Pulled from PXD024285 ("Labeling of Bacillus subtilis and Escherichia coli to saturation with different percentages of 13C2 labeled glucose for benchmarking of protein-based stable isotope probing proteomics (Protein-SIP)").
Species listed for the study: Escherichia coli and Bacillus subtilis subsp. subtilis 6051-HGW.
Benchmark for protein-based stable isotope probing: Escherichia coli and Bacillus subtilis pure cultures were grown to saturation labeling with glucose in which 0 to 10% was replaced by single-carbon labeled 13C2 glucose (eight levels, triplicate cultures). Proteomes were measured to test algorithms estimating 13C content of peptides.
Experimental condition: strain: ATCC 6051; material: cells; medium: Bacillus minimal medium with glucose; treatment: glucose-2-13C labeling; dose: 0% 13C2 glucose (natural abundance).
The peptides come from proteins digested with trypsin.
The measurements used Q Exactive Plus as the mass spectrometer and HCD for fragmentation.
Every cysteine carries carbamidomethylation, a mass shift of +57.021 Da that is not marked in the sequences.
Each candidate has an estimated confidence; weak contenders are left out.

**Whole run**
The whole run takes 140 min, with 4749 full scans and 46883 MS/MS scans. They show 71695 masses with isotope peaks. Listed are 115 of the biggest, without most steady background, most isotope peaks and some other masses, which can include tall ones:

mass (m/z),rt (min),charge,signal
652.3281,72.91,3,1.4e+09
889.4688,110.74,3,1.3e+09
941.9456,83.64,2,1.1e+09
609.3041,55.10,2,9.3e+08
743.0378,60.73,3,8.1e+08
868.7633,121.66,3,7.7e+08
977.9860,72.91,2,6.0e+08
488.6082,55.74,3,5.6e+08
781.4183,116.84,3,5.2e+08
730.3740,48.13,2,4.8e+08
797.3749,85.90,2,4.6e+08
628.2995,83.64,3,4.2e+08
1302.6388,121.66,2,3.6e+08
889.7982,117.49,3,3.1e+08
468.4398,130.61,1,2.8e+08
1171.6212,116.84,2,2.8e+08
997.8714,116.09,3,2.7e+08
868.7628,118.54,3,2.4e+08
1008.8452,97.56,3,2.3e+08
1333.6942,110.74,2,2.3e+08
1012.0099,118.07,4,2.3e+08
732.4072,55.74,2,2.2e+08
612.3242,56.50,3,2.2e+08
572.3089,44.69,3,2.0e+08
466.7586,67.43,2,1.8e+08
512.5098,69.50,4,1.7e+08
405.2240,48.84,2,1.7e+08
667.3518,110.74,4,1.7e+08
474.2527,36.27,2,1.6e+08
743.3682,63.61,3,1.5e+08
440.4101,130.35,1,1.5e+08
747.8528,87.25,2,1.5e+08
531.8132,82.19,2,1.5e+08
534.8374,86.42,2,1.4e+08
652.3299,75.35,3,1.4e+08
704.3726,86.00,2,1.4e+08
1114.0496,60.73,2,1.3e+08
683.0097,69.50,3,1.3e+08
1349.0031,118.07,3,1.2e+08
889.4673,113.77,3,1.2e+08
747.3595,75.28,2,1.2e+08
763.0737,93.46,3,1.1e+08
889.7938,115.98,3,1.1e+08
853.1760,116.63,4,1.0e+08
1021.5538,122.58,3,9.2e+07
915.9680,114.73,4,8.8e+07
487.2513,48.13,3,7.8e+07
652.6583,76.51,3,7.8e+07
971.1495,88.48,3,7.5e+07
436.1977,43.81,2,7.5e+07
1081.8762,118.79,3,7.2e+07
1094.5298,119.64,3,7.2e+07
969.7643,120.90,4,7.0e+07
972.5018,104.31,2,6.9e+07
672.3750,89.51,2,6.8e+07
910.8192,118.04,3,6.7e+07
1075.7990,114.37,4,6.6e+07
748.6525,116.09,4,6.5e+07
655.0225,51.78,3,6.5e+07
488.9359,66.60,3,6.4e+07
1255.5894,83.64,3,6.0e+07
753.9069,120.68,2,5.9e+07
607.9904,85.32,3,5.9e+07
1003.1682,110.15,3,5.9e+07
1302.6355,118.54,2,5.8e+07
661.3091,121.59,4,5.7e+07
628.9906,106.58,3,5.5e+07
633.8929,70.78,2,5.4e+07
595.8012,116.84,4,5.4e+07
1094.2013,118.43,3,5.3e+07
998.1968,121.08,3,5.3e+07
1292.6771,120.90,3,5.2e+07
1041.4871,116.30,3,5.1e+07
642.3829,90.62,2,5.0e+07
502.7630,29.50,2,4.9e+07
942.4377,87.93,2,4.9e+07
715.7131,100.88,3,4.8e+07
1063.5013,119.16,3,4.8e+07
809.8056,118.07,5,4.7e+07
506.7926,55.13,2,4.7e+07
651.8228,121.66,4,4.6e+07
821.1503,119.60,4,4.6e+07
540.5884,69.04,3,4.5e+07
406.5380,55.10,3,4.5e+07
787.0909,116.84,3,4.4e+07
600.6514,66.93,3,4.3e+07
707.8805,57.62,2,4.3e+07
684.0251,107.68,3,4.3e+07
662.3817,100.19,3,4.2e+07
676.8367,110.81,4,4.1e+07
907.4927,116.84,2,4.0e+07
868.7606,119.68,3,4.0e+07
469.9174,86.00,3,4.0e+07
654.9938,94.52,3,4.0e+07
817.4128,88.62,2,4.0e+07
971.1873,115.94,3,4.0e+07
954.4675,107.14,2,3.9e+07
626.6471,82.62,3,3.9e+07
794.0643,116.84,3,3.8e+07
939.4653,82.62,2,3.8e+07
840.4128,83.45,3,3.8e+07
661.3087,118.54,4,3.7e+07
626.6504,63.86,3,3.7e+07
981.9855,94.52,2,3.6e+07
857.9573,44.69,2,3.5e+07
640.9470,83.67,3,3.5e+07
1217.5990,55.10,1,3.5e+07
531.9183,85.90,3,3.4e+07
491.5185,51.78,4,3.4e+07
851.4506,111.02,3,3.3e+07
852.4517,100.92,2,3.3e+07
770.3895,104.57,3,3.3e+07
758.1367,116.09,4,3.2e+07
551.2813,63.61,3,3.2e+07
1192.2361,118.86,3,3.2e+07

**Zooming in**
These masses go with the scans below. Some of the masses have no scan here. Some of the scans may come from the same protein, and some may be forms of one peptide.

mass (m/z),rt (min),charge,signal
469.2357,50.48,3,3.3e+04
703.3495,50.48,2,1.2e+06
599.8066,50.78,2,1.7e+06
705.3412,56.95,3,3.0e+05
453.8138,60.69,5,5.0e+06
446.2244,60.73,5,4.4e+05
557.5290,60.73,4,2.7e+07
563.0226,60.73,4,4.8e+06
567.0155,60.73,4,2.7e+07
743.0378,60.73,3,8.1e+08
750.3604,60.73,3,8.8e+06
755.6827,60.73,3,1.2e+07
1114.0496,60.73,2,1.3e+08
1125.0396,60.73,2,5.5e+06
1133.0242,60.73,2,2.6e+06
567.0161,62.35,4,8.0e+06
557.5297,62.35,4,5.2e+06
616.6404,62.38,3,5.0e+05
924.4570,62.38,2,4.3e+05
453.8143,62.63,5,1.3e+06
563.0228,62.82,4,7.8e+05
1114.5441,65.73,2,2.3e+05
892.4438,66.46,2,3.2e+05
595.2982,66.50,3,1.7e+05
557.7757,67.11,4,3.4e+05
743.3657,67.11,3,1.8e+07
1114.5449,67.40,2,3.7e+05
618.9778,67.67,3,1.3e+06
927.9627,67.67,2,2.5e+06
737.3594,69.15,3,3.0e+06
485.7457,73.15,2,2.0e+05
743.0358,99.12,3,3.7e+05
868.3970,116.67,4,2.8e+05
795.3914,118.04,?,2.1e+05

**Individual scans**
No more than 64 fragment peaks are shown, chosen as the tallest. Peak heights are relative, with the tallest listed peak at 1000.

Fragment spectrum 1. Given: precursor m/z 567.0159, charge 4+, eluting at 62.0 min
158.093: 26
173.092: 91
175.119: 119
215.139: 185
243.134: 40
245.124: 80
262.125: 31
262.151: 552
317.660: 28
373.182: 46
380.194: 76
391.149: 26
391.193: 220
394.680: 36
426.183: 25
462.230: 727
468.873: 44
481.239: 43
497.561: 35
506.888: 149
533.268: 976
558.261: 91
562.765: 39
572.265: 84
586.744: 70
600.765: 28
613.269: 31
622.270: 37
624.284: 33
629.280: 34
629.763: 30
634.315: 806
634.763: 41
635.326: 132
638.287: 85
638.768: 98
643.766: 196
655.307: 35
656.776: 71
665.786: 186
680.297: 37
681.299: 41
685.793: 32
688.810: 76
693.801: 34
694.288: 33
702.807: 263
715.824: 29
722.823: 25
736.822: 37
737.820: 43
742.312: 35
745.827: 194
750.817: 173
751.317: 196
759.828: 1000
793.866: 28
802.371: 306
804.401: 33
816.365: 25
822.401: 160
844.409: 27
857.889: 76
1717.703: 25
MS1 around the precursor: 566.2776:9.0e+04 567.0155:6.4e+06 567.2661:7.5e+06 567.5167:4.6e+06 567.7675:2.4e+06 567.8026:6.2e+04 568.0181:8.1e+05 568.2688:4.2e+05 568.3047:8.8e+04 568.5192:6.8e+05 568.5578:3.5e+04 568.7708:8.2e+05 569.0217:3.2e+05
Peak identities: 175.119: y1 +R, 262.151: y2 +S, 391.193: y3 +E, 462.230: y4 +A, 533.268: y5 +A, 634.315: y6 +T, 317.660: y6++, 586.744: y11++, 622.270: y12++ +A, 665.786: y13++ +S, 243.134: b2 +LE, 380.194: b3 +H, 481.239: b4 +T, 822.401: b7 +INN, 702.807: b13++, 759.828: b14++ +N, 816.365: b15++ +L, 158.093: y1-NH3, 245.124: y2-NH3, 373.182: y3-H2O, 844.409: y8-NH3, 656.776: y13-H2O++, 804.401: b7-H2O, 693.801: b13-H2O++, 694.288: b13-NH3++, 750.817: b14-H2O++, 751.317: b14-NH3++, 857.889: b16-H2O++, 215.139: a2, 562.765: precursor-NH3++++, 173.092: int(TA)
Candidate peptides:
1. LEHTINNLSASGENLTAAESR and a calcium ion in place of two protons (+37.947 Da), position not fixed by the fragments (0.90)
Source protein: Flagellin (hag, P02968)

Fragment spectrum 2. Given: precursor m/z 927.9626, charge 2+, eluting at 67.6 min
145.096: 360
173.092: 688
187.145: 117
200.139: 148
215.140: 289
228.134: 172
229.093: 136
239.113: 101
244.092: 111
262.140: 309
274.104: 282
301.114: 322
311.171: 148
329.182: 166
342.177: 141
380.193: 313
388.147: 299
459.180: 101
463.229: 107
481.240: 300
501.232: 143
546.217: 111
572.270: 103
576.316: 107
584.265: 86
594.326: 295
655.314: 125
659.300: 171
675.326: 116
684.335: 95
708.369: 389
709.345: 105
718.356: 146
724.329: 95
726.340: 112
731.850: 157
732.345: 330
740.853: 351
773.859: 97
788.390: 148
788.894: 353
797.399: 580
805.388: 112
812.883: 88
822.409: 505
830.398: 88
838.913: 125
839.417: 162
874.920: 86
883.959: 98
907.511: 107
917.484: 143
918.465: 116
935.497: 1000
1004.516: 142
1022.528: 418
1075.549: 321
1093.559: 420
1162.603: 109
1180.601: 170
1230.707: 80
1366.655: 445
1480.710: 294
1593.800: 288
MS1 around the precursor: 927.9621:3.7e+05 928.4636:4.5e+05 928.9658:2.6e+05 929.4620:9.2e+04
Compared with scan 1, this peptide measures about 410.12 Da lighter. The peaks in common include that scan's b3, b4 and b7.
Peak identities: 262.140: y3 +TAA, 675.326: y7, 380.193: b3 +LEH, 481.240: b4 +T, 594.326: b5 +I, 708.369: b6 +N, 822.409: b7 +N, 935.497: b8 +L, 1022.528: b9 +S, 1093.559: b10 +A, 1180.601: b11 +S, 1366.655: b13 +GE, 1480.710: b14 +N, 740.853: b14++, 1593.800: b15 +L, 797.399: b15++, 463.229: b4-H2O, 576.316: b5-H2O, 805.388: b7-NH3, 917.484: b8-H2O, 918.465: b8-NH3, 1004.516: b9-H2O, 1075.549: b10-H2O, 1162.603: b11-H2O, 731.850: b14-H2O++, 732.345: b14-NH3++, 788.390: b15-H2O++, 788.894: b15-NH3++, 838.913: b16-H2O++, 839.417: b16-NH3++, 874.920: b17-NH3++, 215.140: a2, 145.096: int(TA-CO), 173.092: int(TA), 200.139: int(IN-CO), 228.134: int(IN), 229.093: int(NN), 239.113: int(HT), 244.092: int(EN), 274.104: int(SGE), 301.114: int(GEN), 311.171: int(TIN-H2O), 329.182: int(TIN), 342.177: int(INN), 388.147: int(SGEN)
Candidate peptides:
1. LEHTINNLSASGENLTAA (0.99)
Source protein: Flagellin (hag, P02968)

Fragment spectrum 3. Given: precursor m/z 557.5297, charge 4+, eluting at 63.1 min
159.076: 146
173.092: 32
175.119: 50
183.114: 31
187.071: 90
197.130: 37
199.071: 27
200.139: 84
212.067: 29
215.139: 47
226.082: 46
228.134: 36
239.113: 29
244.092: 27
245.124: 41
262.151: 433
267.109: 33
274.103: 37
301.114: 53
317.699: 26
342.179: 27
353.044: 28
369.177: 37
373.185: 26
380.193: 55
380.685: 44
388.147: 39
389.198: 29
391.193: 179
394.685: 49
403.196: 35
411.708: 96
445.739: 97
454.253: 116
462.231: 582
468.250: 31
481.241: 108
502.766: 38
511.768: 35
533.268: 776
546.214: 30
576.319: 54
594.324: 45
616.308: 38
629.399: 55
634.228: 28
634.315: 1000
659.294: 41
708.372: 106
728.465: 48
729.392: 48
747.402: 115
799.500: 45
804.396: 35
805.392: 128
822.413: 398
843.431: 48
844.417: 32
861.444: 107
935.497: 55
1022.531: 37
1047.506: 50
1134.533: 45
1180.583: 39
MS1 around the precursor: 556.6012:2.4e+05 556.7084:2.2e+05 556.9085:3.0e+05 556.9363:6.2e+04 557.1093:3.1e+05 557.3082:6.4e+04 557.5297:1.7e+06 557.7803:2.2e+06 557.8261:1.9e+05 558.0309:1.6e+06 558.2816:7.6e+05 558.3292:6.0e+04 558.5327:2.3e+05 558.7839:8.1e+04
Compared with scan 1, this peptide measures about 37.94 Da lighter. The peaks in common include that scan's b4, b7, y1, y2, y3, y4, y5 and y6.
Peak identities: 175.119: y1 +R, 262.151: y2 +S, 391.193: y3 +E, 462.231: y4 +A, 533.268: y5 +A, 634.315: y6 +T, 747.402: y7 +L, 861.444: y8 +N, 1047.506: y10 +GE, 1134.533: y11 +S, 380.193: b3 +LEH, 481.241: b4 +T, 594.324: b5 +I, 708.372: b6 +N, 822.413: b7 +N, 411.708: b7++, 935.497: b8 +L, 468.250: b8++, 1022.531: b9 +S, 511.768: b9++, 1180.583: b11 +AS, 245.124: y2-NH3, 373.185: y3-H2O, 616.308: y6-H2O, 729.392: y7-H2O, 843.431: y8-H2O, 844.417: y8-NH3, 576.319: b5-H2O, 804.396: b7-H2O, 805.392: b7-NH3, 403.196: b7-NH3++, 502.766: b9-H2O++, 215.139: a2, 159.076: int(SA), 173.092: int(TA), 187.071: int(GE), 200.139: int(IN-CO), 226.082: int(EN-H2O), 228.134: int(IN), 239.113: int(HT), 244.092: int(EN), 267.109: int(EH), 274.103: int(SGE), 301.114: int(GEN), 342.179: int(INN), 388.147: int(SGEN)
Candidate peptides:
1. LEHTINNLSASGENLTAAESR (0.99)
Source protein: Flagellin (hag, P02968)

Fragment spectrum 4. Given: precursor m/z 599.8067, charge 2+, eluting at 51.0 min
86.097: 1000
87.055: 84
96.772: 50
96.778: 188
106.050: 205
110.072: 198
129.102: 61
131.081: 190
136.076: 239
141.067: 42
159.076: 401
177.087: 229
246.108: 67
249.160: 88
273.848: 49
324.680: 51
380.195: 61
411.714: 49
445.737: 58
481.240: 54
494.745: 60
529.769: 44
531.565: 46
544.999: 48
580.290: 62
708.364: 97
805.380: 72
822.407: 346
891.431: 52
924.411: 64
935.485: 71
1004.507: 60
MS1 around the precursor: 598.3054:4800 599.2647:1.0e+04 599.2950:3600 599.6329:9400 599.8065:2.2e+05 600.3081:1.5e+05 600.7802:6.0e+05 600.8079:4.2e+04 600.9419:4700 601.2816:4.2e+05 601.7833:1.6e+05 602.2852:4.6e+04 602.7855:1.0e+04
Against scan 2, the neutral mass is about 656.31 Da lighter. Recurring here: that scan's b3, b4, b6, b7 and b8.
Peak identities: 106.050: y1 +S, 177.087: y2 +A, 380.195: b3 +LEH, 481.240: b4 +T, 708.364: b6 +IN, 822.407: b7 +N, 411.714: b7++, 935.485: b8 +L, 159.076: y2-H2O, 246.108: y3-H2O, 805.380: b7-NH3, 1004.507: b9-H2O, 86.097: L/I immonium, 87.055: N immonium, 110.072: H immonium
Candidate peptides:
1. LEHTINNLSAS (0.99)
Source protein: Flagellin (hag, P02968)

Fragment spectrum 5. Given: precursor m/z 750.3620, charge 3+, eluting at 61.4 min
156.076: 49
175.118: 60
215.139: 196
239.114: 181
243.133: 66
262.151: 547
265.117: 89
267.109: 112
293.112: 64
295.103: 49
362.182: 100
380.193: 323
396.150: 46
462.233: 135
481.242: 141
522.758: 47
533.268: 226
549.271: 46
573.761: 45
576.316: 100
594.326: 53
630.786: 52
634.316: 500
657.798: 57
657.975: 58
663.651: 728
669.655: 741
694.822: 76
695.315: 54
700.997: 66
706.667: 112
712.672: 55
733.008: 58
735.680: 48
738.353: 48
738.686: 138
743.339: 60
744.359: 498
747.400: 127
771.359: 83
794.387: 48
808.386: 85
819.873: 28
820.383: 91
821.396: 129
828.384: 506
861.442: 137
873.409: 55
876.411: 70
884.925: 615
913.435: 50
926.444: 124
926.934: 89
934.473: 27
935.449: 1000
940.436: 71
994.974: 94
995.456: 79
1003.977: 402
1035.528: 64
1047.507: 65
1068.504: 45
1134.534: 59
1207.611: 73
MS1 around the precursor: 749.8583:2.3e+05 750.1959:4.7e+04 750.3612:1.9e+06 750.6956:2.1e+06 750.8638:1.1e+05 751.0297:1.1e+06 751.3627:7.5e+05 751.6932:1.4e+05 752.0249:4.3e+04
Peak identities: none made
Candidate peptides: unknown

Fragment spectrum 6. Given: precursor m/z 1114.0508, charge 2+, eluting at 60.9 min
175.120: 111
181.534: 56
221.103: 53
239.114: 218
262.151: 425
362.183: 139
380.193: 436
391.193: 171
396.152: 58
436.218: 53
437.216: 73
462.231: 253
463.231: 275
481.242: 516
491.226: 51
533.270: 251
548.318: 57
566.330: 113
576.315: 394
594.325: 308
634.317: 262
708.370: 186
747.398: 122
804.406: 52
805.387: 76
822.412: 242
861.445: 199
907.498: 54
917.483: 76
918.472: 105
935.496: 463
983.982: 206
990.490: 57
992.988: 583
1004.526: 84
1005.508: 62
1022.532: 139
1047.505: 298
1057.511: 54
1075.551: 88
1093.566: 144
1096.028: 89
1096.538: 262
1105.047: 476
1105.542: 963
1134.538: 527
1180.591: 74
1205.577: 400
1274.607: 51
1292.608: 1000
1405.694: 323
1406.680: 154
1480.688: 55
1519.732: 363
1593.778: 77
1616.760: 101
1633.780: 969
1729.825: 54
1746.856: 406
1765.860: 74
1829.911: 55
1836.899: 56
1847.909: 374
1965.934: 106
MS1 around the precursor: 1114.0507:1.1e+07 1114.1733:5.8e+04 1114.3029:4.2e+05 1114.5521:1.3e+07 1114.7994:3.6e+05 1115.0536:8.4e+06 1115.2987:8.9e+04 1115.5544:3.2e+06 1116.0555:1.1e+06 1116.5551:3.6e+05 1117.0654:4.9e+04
The same neutral mass as scan 3, at another charge, but 2 min earlier. Recurring here: that scan's y3, y4, y5, y6, y7, y8, y10 and y11.
Peak identities: 175.120: y1 +R, 262.151: y2 +S, 391.193: y3 +E, 462.231: y4 +A, 533.270: y5 +A, 634.317: y6 +T, 747.398: y7 +L, 861.445: y8 +N, 990.490: y9 +E, 1047.505: y10 +G, 1134.538: y11 +S, 1205.577: y12 +A, 1292.608: y13 +S, 1405.694: y14 +L, 1519.732: y15 +N, 1633.780: y16 +N, 1746.856: y17 +I, 1847.909: y18 +T, 992.988: y19++ +H, 1057.511: y20++ +E, 380.193: b3 +LEH, 481.242: b4 +T, 594.325: b5 +I, 708.370: b6 +N, 822.412: b7 +N, 935.496: b8 +L, 1022.532: b9 +S, 1093.566: b10 +A, 1180.591: b11 +S, 1480.688: b14 +GEN, 1593.778: b15 +L, 1765.860: b17 +TA, 1836.899: b18 +A, 1965.934: b19 +E, 1274.607: y13-H2O, 1616.760: y16-NH3, 1729.825: y17-NH3, 1829.911: y18-H2O, 983.982: y19-H2O++, 362.183: b3-H2O, 463.231: b4-H2O, 576.315: b5-H2O, 804.406: b7-H2O, 805.387: b7-NH3, 917.483: b8-H2O, 918.472: b8-NH3, 1004.526: b9-H2O, 1005.508: b9-NH3, 1075.551: b10-H2O, 566.330: a5, 907.498: a8, 1105.047: precursor-H2O++, 1105.542: precursor-NH3++, 221.103: int(HT-H2O), 239.114: int(HT)
Candidate peptides:
1. LEHTINNLSASGENLTAAESR (0.99)
Source protein: Flagellin (hag, P02968)

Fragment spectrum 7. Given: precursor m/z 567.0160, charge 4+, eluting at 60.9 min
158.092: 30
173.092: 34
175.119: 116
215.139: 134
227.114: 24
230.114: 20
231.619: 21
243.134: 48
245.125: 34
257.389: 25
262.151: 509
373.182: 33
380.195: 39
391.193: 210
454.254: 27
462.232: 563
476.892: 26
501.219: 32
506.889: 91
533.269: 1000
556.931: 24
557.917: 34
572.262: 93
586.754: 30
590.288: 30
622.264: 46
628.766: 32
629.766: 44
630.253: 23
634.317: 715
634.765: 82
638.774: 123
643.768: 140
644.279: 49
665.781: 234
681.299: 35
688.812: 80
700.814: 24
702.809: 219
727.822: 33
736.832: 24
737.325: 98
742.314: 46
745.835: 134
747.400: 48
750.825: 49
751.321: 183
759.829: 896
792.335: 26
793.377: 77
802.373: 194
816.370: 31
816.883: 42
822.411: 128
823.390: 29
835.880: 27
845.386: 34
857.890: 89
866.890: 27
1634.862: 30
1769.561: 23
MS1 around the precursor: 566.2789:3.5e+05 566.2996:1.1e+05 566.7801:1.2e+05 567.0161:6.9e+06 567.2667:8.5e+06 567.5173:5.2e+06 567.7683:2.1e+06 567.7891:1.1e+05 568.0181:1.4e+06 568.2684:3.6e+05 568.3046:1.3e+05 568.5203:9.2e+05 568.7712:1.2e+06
Same precursor as scan 1. Recurring here: scan 1's y1, y2, y3, y4, y5, y6, y12++ and y13++.
Peak identities: 175.119: y1 +R, 262.151: y2 +S, 391.193: y3 +E, 462.232: y4 +A, 231.619: y4++, 533.269: y5 +A, 634.317: y6 +T, 747.400: y7 +L, 622.264: y12++, 665.781: y13++ +S, 243.134: b2 +LE, 380.195: b3 +H, 822.411: b7, 702.809: b13++, 759.829: b14++ +N, 816.370: b15++ +L, 866.890: b16++ +T, 158.092: y1-NH3, 245.125: y2-NH3, 373.182: y3-H2O, 750.825: b14-H2O++, 751.321: b14-NH3++, 857.890: b16-H2O++, 215.139: a2, 173.092: int(TA)
Candidate peptides:
1. LEHTINNLSASGENLTAAESR, carrying a calcium ion in place of two protons (+37.947 Da) at an undetermined site (0.90)
Source protein: Flagellin (hag, P02968)

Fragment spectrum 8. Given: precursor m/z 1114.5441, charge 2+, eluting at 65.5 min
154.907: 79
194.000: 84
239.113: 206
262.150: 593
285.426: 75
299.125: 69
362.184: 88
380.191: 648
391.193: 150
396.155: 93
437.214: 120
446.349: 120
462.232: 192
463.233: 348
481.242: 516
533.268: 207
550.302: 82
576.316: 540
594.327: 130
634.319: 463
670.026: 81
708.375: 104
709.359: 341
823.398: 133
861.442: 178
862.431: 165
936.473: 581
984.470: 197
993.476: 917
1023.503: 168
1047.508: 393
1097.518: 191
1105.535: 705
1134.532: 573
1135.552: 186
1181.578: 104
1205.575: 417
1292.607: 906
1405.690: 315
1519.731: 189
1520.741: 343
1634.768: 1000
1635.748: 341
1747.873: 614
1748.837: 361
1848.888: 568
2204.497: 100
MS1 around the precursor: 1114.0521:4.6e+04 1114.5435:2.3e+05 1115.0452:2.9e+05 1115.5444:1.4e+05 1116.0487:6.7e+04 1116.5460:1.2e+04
Against scan 3, this peptide measures about 0.98 Da heavier. Recurring here: that scan's y2, y3, y4, y5, y6, y8, y10 and y11. Moved by the same mass: that scan's b6 to 709.359, b7 to 823.398, b8 to 936.473, b9 to 1023.503, b11 to 1181.578.
Peak identities: 262.150: y2 +SR, 391.193: y3 +E, 462.232: y4 +A, 533.268: y5 +A, 634.319: y6 +T, 861.442: y8 +NL, 1047.508: y10 +GE, 1134.532: y11 +S, 1205.575: y12 +A, 1292.607: y13 +S, 1405.690: y14 +L, 1519.731: y15 +N, 1634.768: y16 +N(deam), 1747.873: y17 +I, 1848.888: y18 +T, 993.476: y19++ +H, 380.191: b3 +LEH, 481.242: b4 +T, 594.327: b5 +I, 709.359: b6 +N(deam), 823.398: b7 +N, 936.473: b8 +L, 1023.503: b9 +S, 1181.578: b11 +AS, 984.470: y19-H2O++, 362.184: b3-H2O, 463.233: b4-H2O, 576.316: b5-H2O, 1748.837: b17-H2O, 1105.535: precursor-H2O++, 239.113: int(HT), 1520.741: y15 isotope
Candidate peptides:
1. LEHTIN(deam)NLSASGENLTAAESR (0.95)
2. LEHTINN(deam)LSASGENLTAAESR (0.05)
Same sequence; the site is what is uncertain.
Source protein: Flagellin (hag, P02968)

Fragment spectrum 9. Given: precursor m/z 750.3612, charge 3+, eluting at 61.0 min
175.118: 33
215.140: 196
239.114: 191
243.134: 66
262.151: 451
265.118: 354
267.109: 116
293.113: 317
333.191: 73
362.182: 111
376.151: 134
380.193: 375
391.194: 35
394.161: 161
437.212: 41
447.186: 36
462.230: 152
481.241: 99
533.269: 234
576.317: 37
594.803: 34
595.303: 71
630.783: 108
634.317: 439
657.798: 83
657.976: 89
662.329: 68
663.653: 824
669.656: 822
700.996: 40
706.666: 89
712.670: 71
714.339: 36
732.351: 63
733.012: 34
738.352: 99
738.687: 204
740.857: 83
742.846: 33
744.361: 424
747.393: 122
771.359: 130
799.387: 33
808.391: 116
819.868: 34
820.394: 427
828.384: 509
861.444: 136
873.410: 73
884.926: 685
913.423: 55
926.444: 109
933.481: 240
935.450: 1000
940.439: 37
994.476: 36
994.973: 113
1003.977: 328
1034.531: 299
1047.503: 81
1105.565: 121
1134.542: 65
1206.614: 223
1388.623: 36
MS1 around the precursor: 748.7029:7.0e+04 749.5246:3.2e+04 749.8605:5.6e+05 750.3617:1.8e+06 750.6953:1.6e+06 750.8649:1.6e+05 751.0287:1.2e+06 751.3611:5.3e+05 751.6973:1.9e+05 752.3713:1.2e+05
Peak identities: none made
Candidate peptides: unassigned

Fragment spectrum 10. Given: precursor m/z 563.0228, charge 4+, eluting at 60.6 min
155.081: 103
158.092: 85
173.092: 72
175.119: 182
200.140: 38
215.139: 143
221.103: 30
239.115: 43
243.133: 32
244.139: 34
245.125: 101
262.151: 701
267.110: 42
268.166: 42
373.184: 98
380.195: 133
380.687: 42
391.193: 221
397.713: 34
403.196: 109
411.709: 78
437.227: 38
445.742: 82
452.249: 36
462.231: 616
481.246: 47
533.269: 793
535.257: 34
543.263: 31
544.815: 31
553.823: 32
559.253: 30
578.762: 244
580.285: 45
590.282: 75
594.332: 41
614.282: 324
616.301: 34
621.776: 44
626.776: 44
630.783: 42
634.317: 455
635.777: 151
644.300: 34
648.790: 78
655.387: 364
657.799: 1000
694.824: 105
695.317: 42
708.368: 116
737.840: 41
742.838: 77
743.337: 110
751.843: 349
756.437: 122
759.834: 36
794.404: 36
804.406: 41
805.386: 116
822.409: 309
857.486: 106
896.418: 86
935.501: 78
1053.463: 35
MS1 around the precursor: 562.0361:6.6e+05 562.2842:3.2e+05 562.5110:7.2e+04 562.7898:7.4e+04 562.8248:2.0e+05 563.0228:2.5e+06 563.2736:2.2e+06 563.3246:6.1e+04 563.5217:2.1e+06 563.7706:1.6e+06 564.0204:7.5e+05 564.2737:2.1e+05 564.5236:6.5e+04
Against scan 3, this peptide measures about 21.97 Da heavier. Recurring here: scan 3's b7++, b8, y1, y2, y3, y4, y5 and y6.
Peak identities: 175.119: y1 +R, 262.151: y2 +S, 391.193: y3 +E, 462.231: y4 +A, 533.269: y5 +A, 634.317: y6 +T, 578.762: y11++, 614.282: y12++ +A, 657.799: y13++ +S, 243.133: b2 +LE, 380.195: b3 +H, 481.246: b4 +T, 594.332: b5 +I, 708.368: b6 +N, 822.409: b7 +N, 411.709: b7++, 935.501: b8 +L, 694.824: b13++, 751.843: b14++ +N, 158.092: y1-NH3, 244.139: y2-H2O, 245.125: y2-NH3, 373.184: y3-H2O, 616.301: y6-H2O, 648.790: y13-H2O++, 804.406: b7-H2O, 805.386: b7-NH3, 403.196: b7-NH3++, 742.838: b14-H2O++, 743.337: b14-NH3++, 215.139: a2, 155.081: int(TA-H2O), 173.092: int(TA), 221.103: int(HT-H2O), 239.115: int(HT), 267.110: int(EH)
Candidate peptides:
1. LEHTINNLSASGENLTAAESR with a sodium ion in place of a proton (+21.982 Da) (unlocalised) (0.90)
Source protein: Flagellin (hag, P02968)

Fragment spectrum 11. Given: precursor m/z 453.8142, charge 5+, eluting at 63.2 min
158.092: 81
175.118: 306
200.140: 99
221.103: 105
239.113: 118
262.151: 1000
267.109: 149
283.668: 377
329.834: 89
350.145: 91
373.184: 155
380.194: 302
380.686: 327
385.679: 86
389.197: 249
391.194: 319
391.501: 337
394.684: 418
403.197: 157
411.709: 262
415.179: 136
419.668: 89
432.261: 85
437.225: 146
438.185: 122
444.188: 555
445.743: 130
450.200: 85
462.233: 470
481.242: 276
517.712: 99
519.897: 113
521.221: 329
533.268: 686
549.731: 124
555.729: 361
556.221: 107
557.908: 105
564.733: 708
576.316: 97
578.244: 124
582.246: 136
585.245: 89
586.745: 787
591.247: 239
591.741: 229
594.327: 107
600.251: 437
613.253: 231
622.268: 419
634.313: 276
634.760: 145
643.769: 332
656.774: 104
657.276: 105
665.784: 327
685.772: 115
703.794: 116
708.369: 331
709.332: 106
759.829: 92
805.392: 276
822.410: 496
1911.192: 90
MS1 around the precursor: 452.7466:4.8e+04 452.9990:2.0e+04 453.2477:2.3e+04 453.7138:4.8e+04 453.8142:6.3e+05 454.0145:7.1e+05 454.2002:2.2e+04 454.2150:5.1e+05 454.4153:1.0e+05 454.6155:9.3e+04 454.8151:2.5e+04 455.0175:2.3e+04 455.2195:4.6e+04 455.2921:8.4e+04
The same neutral mass as scan 1, at another charge. The peaks in common include that scan's y2, y3, y4, y5, y6, y11++, y12++ and y13++.
Peak identities: 175.118: y1 +R, 262.151: y2 +S, 391.194: y3 +E, 462.233: y4 +A, 533.268: y5 +A, 634.313: y6 +T, 586.745: y11++, 622.268: y12++ +A, 665.784: y13++ +S, 380.194: b3 +LEH, 481.242: b4 +T, 594.327: b5 +I, 708.369: b6 +N, 822.410: b7 +N, 411.709: b7++, 759.829: b14++, 158.092: y1-NH3, 373.184: y3-H2O, 578.244: y11-NH3++, 613.253: y12-H2O++, 656.774: y13-H2O++, 657.276: y13-NH3++, 576.316: b5-H2O, 805.392: b7-NH3, 403.197: b7-NH3++, 221.103: int(HT-H2O), 239.113: int(HT), 267.109: int(EH)
Candidate peptides:
1. LEHTINNLSASGENLTAAESR and a calcium ion in place of two protons (+37.947 Da), position not fixed by the fragments (0.90)
Source protein: Flagellin (hag, P02968)

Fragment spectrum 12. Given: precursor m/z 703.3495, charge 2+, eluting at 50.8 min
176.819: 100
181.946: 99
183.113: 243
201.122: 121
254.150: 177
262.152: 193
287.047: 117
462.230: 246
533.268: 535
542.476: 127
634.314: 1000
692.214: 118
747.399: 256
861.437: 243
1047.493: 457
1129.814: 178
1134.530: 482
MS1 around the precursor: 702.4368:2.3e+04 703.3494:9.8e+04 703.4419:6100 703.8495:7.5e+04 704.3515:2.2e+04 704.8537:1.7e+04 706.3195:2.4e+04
Compared with scan 6, this peptide measures about 821.40 Da lighter. The peaks in common include that scan's y2, y4, y5, y6, y7, y8, y10 and y11.
Peak identities: 262.152: y2 +SR, 462.230: y4 +AE, 533.268: y5 +A, 634.314: y6 +T, 747.399: y7 +L, 861.437: y8 +N, 1047.493: y10 +GE, 1134.530: y11 +S, 201.122: b2 +LS, 183.113: b2-H2O, 254.150: b3-H2O
Candidate peptides:
1. LSASGENLTAAESR (0.99)
Source protein: Flagellin (hag, P02968)

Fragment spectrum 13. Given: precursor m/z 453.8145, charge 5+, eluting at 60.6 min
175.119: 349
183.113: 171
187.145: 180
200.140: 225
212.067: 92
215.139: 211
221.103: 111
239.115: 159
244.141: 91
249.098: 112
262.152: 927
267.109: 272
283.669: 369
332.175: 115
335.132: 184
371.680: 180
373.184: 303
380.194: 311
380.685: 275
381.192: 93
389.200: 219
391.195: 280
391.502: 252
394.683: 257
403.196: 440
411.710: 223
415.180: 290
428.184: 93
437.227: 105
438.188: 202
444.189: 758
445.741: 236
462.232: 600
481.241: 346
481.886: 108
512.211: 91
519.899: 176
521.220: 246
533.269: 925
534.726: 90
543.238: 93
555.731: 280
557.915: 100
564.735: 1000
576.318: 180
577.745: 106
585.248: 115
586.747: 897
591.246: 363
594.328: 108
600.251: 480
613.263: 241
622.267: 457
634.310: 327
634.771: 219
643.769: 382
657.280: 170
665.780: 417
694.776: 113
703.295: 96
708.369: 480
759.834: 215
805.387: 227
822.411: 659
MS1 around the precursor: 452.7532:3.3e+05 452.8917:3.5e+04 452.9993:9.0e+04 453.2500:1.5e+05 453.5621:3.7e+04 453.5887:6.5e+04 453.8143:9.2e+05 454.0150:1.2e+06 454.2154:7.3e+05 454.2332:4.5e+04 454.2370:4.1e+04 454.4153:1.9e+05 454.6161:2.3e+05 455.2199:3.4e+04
The same neutral mass as scan 7, in a different charge state and at about the same time. Shared peaks include that scan's b14++, y1, y2, y3, y4, y5, y12++ and y13++.
Peak identities: 175.119: y1 +R, 262.152: y2 +S, 391.195: y3 +E, 462.232: y4 +A, 533.269: y5 +A, 586.747: y11++, 622.267: y12++ +A, 665.780: y13++ +S, 380.194: b3 +LEH, 481.241: b4 +T, 594.328: b5 +I, 708.369: b6 +N, 822.411: b7 +N, 411.710: b7++, 759.834: b14++, 244.141: y2-H2O, 373.184: y3-H2O, 577.745: y11-H2O++, 613.263: y12-H2O++, 576.318: b5-H2O, 805.387: b7-NH3, 403.196: b7-NH3++, 215.139: a2, 221.103: int(HT-H2O), 239.115: int(HT), 249.098: int(EH-H2O), 267.109: int(EH)
Candidate peptides:
1. LEHTINNLSASGENLTAAESR plus a calcium ion in place of two protons (+37.947 Da), site not determined (0.90)
Source protein: Flagellin (hag, P02968)

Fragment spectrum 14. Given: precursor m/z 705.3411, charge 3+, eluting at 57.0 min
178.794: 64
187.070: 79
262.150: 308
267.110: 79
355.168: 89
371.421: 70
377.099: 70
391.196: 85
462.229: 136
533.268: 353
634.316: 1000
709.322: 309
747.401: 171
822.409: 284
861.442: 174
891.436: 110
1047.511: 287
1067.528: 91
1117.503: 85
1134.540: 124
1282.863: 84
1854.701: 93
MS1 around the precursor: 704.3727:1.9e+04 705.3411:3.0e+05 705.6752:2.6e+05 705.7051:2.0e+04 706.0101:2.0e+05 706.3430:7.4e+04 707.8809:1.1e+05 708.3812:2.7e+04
Relative to scan 6, this peptide measures about 113.09 Da lighter. Recurring here: that scan's y3, y4, y5, y6, y7, y8, y10 and y11. Shifted by that mass: scan 6's b3 to 267.110 (b2 here), b7 to 709.322 (b6 here), b8 to 822.409 (b7 here), b11 to 1067.528 (b10 here).
Peak identities: 262.150: y2 +SR, 391.196: y3 +E, 462.229: y4 +A, 533.268: y5 +A, 634.316: y6 +T, 747.401: y7 +L, 861.442: y8 +N, 1047.511: y10 +GE, 1134.540: y11 +S, 267.110: b2 +EH, 709.322: b6, 355.168: b6++, 822.409: b7 +L, 1067.528: b10 +SAS, 1117.503: y11-NH3, 891.436: b8-H2O, 187.070: int(GE)
Candidate peptides:
1. EHTINNLSASGENLTAAESR (0.99)
Source protein: Flagellin (hag, P02968)

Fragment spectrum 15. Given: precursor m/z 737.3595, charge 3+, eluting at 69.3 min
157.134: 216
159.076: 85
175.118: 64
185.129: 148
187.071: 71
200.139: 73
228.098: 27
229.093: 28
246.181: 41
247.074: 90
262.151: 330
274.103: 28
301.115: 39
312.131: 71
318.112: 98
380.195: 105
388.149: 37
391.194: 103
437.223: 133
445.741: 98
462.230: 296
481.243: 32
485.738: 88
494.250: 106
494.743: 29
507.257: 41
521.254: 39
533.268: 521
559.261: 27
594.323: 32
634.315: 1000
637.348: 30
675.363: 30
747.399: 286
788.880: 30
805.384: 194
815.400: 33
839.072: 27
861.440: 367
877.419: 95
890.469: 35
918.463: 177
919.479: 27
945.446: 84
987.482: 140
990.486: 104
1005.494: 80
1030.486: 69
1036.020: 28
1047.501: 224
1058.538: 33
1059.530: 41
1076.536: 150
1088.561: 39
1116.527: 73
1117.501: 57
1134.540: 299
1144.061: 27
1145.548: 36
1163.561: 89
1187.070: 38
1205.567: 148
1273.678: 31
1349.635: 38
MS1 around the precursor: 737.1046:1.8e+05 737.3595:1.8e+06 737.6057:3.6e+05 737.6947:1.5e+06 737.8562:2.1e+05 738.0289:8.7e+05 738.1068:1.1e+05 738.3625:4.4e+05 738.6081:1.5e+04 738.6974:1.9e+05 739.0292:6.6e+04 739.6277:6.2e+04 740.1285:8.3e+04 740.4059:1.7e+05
Peak identities: 175.118: y1 +R, 262.151: y2 +S, 391.194: y3 +E, 462.230: y4 +A, 533.268: y5 +A, 634.315: y6 +T, 747.399: y7 +L, 861.440: y8 +N, 990.486: y9 +E, 1047.501: y10 +G, 1134.540: y11 +S, 1205.567: y12 +A, 380.195: b3 +LEH, 481.243: b4 +T, 594.323: b5 +I, 805.384: b7 +N(-nh3)N, 918.463: b8 +L, 1005.494: b9 +S, 1076.536: b10 +A, 1163.561: b11 +S, 1349.635: b13 +GE, 788.880: b15++ +NL, 1030.486: y10-NH3, 1116.527: y11-H2O, 1117.501: y11-NH3, 559.261: y11-NH3++, 987.482: b9-H2O, 494.250: b9-H2O++, 494.743: b9-NH3++, 1058.538: b10-H2O, 1145.548: b11-H2O, 890.469: a8, 159.076: int(SA), 187.071: int(GE), 274.103: int(SGE), 301.115: int(GEN), 388.149: int(SGEN)
Candidate peptides:
1. LEHTIN(-nh3)NLSASGENLTAAESR (0.40)
2. LEHTINN(-nh3)LSASGENLTAAESR (0.35)
Same sequence; the site is what is uncertain.
Source protein: Flagellin (hag, P02968), if the peptide is right

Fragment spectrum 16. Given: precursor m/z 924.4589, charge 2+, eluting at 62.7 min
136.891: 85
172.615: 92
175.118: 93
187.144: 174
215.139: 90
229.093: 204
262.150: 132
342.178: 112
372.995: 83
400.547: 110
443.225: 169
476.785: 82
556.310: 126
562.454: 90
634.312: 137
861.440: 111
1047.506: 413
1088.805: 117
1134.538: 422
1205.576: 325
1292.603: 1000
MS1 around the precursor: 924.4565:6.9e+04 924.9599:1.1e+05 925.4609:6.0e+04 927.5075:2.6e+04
Compared with scan 14, this peptide measures about 266.10 Da lighter. The peaks in common include that scan's y2, y6, y8, y10 and y11. Moved by the same mass: that scan's b6 to 443.225 (b4 here), b7 to 556.310 (b5 here).
Peak identities: 175.118: y1 +R, 262.150: y2 +S, 634.312: y6, 861.440: y8 +NL, 1047.506: y10 +GE, 1134.538: y11 +S, 1205.576: y12 +A, 1292.603: y13 +S, 215.139: b2 +TI, 443.225: b4 +NN, 556.310: b5 +L, 187.144: a2, 229.093: int(NN), 342.178: int(INN)
Candidate peptides:
1. TINNLSASGENLTAAESR (0.99)
Source protein: Flagellin (hag, P02968)

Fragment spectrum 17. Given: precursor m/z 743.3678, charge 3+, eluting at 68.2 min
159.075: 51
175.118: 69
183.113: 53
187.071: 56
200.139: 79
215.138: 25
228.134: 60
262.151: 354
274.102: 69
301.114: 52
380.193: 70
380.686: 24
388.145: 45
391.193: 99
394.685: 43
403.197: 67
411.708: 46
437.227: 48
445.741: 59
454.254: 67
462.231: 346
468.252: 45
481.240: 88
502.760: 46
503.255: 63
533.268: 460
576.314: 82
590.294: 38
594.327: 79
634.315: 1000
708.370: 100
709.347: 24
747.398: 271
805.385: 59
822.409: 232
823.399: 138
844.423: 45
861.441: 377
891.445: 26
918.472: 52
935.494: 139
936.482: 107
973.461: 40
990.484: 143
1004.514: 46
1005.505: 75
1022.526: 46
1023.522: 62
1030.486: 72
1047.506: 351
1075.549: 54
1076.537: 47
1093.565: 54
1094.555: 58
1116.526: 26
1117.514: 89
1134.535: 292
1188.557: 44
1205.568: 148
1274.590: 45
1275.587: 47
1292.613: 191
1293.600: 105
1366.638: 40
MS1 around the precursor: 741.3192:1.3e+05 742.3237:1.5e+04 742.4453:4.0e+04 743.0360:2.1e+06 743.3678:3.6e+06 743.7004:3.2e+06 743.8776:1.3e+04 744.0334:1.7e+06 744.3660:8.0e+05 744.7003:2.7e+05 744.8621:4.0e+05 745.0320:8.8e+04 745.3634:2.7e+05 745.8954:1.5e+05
Peak identities: 175.118: y1 +R, 262.151: y2 +S, 391.193: y3 +E, 462.231: y4 +A, 533.268: y5 +A, 634.315: y6 +T, 747.398: y7 +L, 861.441: y8 +N, 990.484: y9 +E, 1047.506: y10 +G, 1134.535: y11 +S, 1205.568: y12 +A, 1292.613: y13 +S, 380.193: b3 +LEH, 481.240: b4 +T, 594.327: b5 +I, 708.370: b6 +N, 822.409: b7 +N, 411.708: b7++, 935.494: b8 +L, 468.252: b8++, 1022.526: b9 +S, 1093.565: b10 +A, 844.423: y8-NH3, 973.461: y9-NH3, 1030.486: y10-NH3, 1116.526: y11-H2O, 1117.514: y11-NH3, 1188.557: y12-NH3, 1274.590: y13-H2O, 1275.587: y13-NH3, 576.314: b5-H2O, 805.385: b7-NH3, 403.197: b7-NH3++, 918.472: b8-NH3, 1004.514: b9-H2O, 1005.505: b9-NH3, 502.760: b9-H2O++, 503.255: b9-NH3++, 1075.549: b10-H2O, 1076.537: b10-NH3, 215.138: a2, 159.075: int(SA), 187.071: int(GE), 200.139: int(IN-CO), 228.134: int(IN), 274.102: int(SGE), 301.114: int(GEN), 388.145: int(SGEN), 1023.522: b9 isotope
Candidate peptides:
1. LEHTINNLSASGENLTAAESR picked at isotope +1 (0.90)
Source protein: Flagellin (hag, P02968)

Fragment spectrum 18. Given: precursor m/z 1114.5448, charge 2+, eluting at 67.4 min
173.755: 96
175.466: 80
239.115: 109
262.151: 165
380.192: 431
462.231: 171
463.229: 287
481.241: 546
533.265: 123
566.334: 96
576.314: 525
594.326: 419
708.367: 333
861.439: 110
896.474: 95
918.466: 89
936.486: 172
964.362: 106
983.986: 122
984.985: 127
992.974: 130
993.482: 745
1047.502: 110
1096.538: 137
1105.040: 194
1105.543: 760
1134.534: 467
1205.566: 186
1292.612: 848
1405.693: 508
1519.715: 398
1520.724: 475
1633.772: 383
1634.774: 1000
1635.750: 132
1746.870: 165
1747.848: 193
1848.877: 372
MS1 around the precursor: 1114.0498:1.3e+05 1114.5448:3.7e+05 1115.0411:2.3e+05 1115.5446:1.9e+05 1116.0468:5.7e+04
The same precursor as scan 8, but 2 min later. A modification may sit on another residue here, which would move the fragments between the two sites. Recurring here: that scan's y11, y12, y13, y14, y16, y17, y18 and y19++.
Peak identities: 262.151: y2 +SR, 462.231: y4 +AE, 533.265: y5 +A, 861.439: y8 +NLT, 1047.502: y10 +GE, 1134.534: y11 +S, 1205.566: y12 +A, 1292.612: y13 +S, 1405.693: y14 +L, 1520.724: y15 +N(deam), 1634.774: y16 +N, 1747.848: y17 +I, 1848.877: y18 +T, 993.482: y19++ +H, 380.192: b3 +LEH, 481.241: b4 +T, 594.326: b5 +I, 708.367: b6 +N, 936.486: b8 +N(deam)L, 983.986: b19++, 984.985: y19-NH3++, 463.229: b4-H2O, 576.314: b5-H2O, 918.466: b8-H2O, 1105.543: precursor-H2O++, 239.115: int(HT)
Candidate peptides:
1. LEHTINN(deam)LSASGENLTAAESR (0.95)
Source protein: Flagellin (hag, P02968)

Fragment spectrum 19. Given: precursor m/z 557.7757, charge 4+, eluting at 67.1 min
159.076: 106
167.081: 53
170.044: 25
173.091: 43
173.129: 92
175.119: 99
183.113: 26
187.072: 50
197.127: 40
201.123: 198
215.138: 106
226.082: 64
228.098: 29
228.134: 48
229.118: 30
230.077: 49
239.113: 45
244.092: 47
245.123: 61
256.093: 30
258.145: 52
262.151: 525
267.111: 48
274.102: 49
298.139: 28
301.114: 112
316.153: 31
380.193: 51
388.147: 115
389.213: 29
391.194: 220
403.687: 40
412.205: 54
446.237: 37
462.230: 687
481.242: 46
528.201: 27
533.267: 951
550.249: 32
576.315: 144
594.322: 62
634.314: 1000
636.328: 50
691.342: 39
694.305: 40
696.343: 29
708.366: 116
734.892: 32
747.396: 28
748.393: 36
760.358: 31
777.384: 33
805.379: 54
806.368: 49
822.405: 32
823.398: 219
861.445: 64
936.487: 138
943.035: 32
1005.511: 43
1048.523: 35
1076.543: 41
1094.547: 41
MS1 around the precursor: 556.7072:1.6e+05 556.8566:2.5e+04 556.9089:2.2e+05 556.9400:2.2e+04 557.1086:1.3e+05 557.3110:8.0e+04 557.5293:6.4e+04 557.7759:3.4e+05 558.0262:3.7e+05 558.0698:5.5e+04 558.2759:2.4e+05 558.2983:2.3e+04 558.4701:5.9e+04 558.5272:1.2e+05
The same neutral mass as scan 8, in a different charge state, but 2 min later. A modification may sit on another residue here, which would move the fragments between the two sites. Recurring here: scan 8's b7, b8, y2, y3, y4, y5, y6 and y8.
Peak identities: 175.119: y1 +R, 262.151: y2 +S, 391.194: y3 +E, 462.230: y4 +A, 533.267: y5 +A, 634.314: y6 +T, 747.396: y7 +L, 861.445: y8 +N, 380.193: b3 +LEH, 481.242: b4 +T, 594.322: b5 +I, 708.366: b6 +N, 823.398: b7 +N(deam), 412.205: b7++, 936.487: b8 +L, 1094.547: b10 +SA, 245.123: y2-NH3, 576.315: b5-H2O, 691.342: b6-NH3, 805.379: b7-H2O, 806.368: b7-NH3, 403.687: b7-NH3++, 1005.511: b9-H2O, 1076.543: b10-H2O, 215.138: a2, 159.076: int(SA), 173.091: int(TA), 173.129: int(LS-CO), 183.113: int(LS-H2O), 187.072: int(GE), 201.123: int(LS), 226.082: int(EN-H2O), 228.134: int(IN), 229.118: int(N(deam)L), 230.077: int(NN(deam)), 239.113: int(HT), 244.092: int(EN), 256.093: int(SGE-H2O), 274.102: int(SGE), 301.114: int(GEN), 388.147: int(SGEN)
Candidate peptides:
1. LEHTINN(deam)LSASGENLTAAESR (0.95)
Source protein: Flagellin (hag, P02968)

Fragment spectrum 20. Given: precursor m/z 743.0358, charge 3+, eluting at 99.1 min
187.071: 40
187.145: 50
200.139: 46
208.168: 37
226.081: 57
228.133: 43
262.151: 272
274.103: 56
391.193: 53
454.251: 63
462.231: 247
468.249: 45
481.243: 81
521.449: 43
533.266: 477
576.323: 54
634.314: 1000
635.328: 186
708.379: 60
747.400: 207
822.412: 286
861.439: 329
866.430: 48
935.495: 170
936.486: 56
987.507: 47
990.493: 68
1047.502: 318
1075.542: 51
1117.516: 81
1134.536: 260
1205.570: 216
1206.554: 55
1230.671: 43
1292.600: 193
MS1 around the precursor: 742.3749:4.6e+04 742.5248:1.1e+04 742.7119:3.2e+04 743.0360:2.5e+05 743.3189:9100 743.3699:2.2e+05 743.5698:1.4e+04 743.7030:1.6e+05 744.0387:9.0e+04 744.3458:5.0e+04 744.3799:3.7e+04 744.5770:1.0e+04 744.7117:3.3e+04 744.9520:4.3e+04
Same neutral mass as scan 6, in a different charge state, but 38 min later. The peaks in common include that scan's y6, y7, y8, y9, y10, y11, y12 and y13.
Peak identities: 262.151: y2 +SR, 391.193: y3 +E, 462.231: y4 +A, 533.266: y5 +A, 634.314: y6 +T, 747.400: y7 +L, 861.439: y8 +N, 990.493: y9 +E, 1047.502: y10 +G, 1134.536: y11 +S, 1205.570: y12 +A, 1292.600: y13 +S, 481.243: b4, 822.412: b7 +INN, 935.495: b8 +L, 468.249: b8++, 1117.516: y11-NH3, 1075.542: b10-H2O, 187.071: int(GE), 200.139: int(IN-CO), 228.133: int(IN), 274.103: int(SGE)
Candidate peptides:
1. LEHTINNLSASGENLTAAESR (0.99)
Source protein: Flagellin (hag, P02968)

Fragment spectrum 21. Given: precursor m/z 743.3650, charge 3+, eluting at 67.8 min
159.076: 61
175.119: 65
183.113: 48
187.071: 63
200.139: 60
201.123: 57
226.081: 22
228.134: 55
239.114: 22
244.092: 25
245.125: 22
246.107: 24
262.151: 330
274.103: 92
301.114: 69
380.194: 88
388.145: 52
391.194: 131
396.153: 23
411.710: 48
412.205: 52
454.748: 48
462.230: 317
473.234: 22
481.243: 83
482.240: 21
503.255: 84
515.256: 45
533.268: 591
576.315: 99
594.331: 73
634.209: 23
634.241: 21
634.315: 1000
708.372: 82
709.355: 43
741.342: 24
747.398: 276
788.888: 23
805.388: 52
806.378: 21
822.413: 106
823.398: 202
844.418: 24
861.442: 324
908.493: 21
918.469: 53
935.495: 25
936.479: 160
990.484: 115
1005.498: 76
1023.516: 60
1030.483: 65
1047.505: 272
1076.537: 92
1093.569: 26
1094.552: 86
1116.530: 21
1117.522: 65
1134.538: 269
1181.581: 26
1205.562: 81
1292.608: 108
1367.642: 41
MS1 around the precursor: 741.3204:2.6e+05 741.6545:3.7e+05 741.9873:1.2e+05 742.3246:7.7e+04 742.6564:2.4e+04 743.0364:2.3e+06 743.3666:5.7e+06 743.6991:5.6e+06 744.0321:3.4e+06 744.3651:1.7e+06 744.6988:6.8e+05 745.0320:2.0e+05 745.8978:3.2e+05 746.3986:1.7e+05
The same neutral mass as scan 8, in a different charge state, but 2 min later. A modification may sit on another residue here, which would move the fragments between the two sites. Shared peaks include that scan's y3, y4, y5, y6, y8, y10, y11 and y13.
Peak identities: 175.119: y1 +R, 262.151: y2 +S, 391.194: y3 +E, 462.230: y4 +A, 533.268: y5 +A, 634.315: y6 +T, 747.398: y7 +L, 861.442: y8 +N, 990.484: y9 +E, 1047.505: y10 +G, 1134.538: y11 +S, 1292.608: y13 +SA, 380.194: b3 +LEH, 481.243: b4 +T, 594.331: b5 +I, 708.372: b6 +N, 823.398: b7 +N(deam), 412.205: b7++, 936.479: b8 +L, 1023.516: b9 +S, 1094.552: b10 +A, 1181.581: b11 +S, 1367.642: b13 +GE, 741.342: b14++ +N, 245.125: y2-NH3, 515.256: y5-H2O, 844.418: y8-NH3, 1030.483: y10-NH3, 1116.530: y11-H2O, 1117.522: y11-NH3, 576.315: b5-H2O, 805.388: b7-H2O, 918.469: b8-H2O, 1005.498: b9-H2O, 503.255: b9-H2O++, 1076.537: b10-H2O, 788.888: b15-H2O++, 159.076: int(SA), 183.113: int(LS-H2O), 187.071: int(GE), 200.139: int(IN-CO), 201.123: int(LS), 226.081: int(EN-H2O), 228.134: int(IN), 239.114: int(HT), 244.092: int(EN), 246.107: int(SAS), 274.103: int(SGE), 301.114: int(GEN), 388.145: int(SGEN)
Candidate peptides:
1. LEHTINN(deam)LSASGENLTAAESR (0.70)
2. LEHTIN(deam)NLSASGENLTAAESR (0.30)
Same sequence; the site is what is uncertain.
Source protein: Flagellin (hag, P02968)

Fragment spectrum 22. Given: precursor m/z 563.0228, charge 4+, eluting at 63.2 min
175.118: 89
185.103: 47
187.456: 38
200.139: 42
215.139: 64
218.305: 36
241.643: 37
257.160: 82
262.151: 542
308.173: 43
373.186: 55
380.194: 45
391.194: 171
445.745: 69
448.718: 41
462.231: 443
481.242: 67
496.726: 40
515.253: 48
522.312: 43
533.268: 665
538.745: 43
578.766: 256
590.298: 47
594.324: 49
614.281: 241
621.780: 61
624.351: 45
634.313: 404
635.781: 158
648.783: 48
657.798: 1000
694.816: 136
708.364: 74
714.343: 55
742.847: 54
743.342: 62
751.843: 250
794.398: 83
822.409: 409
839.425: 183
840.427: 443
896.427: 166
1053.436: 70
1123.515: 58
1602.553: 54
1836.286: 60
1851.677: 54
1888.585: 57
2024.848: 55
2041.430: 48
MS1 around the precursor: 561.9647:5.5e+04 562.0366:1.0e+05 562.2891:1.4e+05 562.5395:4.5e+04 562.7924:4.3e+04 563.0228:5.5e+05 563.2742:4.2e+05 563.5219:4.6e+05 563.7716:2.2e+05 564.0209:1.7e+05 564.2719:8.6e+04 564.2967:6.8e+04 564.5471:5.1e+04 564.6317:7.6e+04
The same precursor as scan 10, but 3 min later. The peaks in common include that scan's y2, y3, y4, y5, y6, y11++, y12++ and y13++.
Peak identities: 175.118: y1 +R, 262.151: y2 +S, 391.194: y3 +E, 462.231: y4 +A, 533.268: y5 +A, 634.313: y6 +T, 578.766: y11++, 614.281: y12++ +A, 657.798: y13++ +S, 714.343: y14++ +L, 380.194: b3 +LEH, 481.242: b4 +T, 594.324: b5 +I, 708.364: b6 +N, 822.409: b7 +N, 694.816: b13++, 751.843: b14++ +N, 373.186: y3-H2O, 515.253: y5-H2O, 648.783: y13-H2O++, 742.847: b14-H2O++, 743.342: b14-NH3++, 215.139: a2
Candidate peptides:
1. LEHTINNLSASGENLTAAESR with a sodium ion in place of a proton (+21.982 Da); the site is not settled (0.90)
Source protein: Flagellin (hag, P02968)

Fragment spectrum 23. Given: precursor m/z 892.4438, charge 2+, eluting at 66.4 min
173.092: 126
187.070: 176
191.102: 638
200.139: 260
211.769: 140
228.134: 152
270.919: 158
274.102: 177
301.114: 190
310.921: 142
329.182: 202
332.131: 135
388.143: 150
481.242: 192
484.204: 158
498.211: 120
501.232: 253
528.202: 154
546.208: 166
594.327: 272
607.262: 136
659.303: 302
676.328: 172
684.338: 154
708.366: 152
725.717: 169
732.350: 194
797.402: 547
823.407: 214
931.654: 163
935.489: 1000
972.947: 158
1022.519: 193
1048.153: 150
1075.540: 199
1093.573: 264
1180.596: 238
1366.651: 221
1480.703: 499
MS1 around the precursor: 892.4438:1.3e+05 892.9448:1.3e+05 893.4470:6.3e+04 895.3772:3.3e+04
Relative to scan 2, this peptide measures about 71.04 Da lighter. Shared peaks include scan 2's b6, b8, b9, b10, b11, b13, b14 and b15++. Shifted by that mass: that scan's y3 to 191.102 (y2 here).
Peak identities: 191.102: y2 +TA, 481.242: b4, 594.327: b5 +I, 708.366: b6 +N, 935.489: b8 +NL, 1022.519: b9 +S, 1093.573: b10 +A, 1180.596: b11 +S, 1366.651: b13 +GE, 1480.703: b14 +N, 797.402: b15++ +L, 173.092: y2-H2O, 1075.540: b10-H2O, 732.350: b14-NH3++, 187.070: int(GE), 200.139: int(IN-CO), 228.134: int(IN), 274.102: int(SGE), 301.114: int(GEN), 329.182: int(TIN), 388.143: int(SGEN)
Candidate peptides:
1. LEHTINNLSASGENLTA (0.99)
Source protein: Flagellin (hag, P02968)

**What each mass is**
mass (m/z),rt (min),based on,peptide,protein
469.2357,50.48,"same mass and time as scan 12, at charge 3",LSASGENLTAAESR,hag
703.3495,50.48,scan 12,LSASGENLTAAESR,hag
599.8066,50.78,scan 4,LEHTINNLSAS,hag
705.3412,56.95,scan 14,EHTINNLSASGENLTAAESR,hag
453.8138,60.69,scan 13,"LEHTINNLSASGENLTAAESR plus a calcium ion in place of two protons (+37.947 Da), site not determined",hag
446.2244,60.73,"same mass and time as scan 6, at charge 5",LEHTINNLSASGENLTAAESR,hag
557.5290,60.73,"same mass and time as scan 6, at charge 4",LEHTINNLSASGENLTAAESR,hag
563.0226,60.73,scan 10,"LEHTINNLSASGENLTAAESR and a sodium ion in place of a proton (+21.982 Da), position not fixed by the fragments",hag
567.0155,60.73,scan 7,LEHTINNLSASGENLTAAESR with a calcium ion in place of two protons (+37.947 Da) (unlocalised),hag
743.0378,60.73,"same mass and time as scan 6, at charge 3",LEHTINNLSASGENLTAAESR,hag
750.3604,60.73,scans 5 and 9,no label,-
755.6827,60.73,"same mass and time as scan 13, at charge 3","LEHTINNLSASGENLTAAESR, carrying a calcium ion in place of two protons (+37.947 Da) at an undetermined site",hag
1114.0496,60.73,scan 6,LEHTINNLSASGENLTAAESR,hag
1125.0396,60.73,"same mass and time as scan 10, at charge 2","LEHTINNLSASGENLTAAESR plus a sodium ion in place of a proton (+21.982 Da), site not determined",hag
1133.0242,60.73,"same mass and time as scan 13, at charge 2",LEHTINNLSASGENLTAAESR + a calcium ion in place of two protons (+37.947 Da) (site open),hag
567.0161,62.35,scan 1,"LEHTINNLSASGENLTAAESR plus a calcium ion in place of two protons (+37.947 Da), site not determined",hag
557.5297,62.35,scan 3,LEHTINNLSASGENLTAAESR,hag
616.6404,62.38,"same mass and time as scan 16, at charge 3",TINNLSASGENLTAAESR,hag
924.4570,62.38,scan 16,TINNLSASGENLTAAESR,hag
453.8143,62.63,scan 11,"LEHTINNLSASGENLTAAESR, carrying a calcium ion in place of two protons (+37.947 Da) at an undetermined site",hag
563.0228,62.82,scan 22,"LEHTINNLSASGENLTAAESR and a sodium ion in place of a proton (+21.982 Da), position not fixed by the fragments",hag
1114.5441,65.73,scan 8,LEHTIN(deam)NLSASGENLTAAESR (site uncertain),hag
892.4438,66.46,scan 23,LEHTINNLSASGENLTA,hag
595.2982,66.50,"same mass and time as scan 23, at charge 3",LEHTINNLSASGENLTA,hag
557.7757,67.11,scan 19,LEHTINN(deam)LSASGENLTAAESR,hag
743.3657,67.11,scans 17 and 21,LEHTINNLSASGENLTAAESR picked at isotope +1,hag
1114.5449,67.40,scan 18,LEHTINN(deam)LSASGENLTAAESR,hag
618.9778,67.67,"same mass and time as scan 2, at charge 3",LEHTINNLSASGENLTAA,hag
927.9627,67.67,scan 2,LEHTINNLSASGENLTAA,hag
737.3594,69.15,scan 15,LEHTIN(-nh3)NLSASGENLTAAESR (only a guess),"hag, if the peptide is right"
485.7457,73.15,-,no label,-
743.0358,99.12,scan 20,LEHTINNLSASGENLTAAESR,hag
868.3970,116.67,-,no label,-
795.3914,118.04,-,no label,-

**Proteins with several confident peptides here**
- Scans 1, 2, 3, 4, 6, 7, 8, 10, 11, 12, 13, 14, 16, 17, 18, 19, 20, 21, 22 and 23: 7 peptides of Flagellin (hag, P02968). These scans cover residues 242-262 of its 304 residues. Scan 15 may belong here too.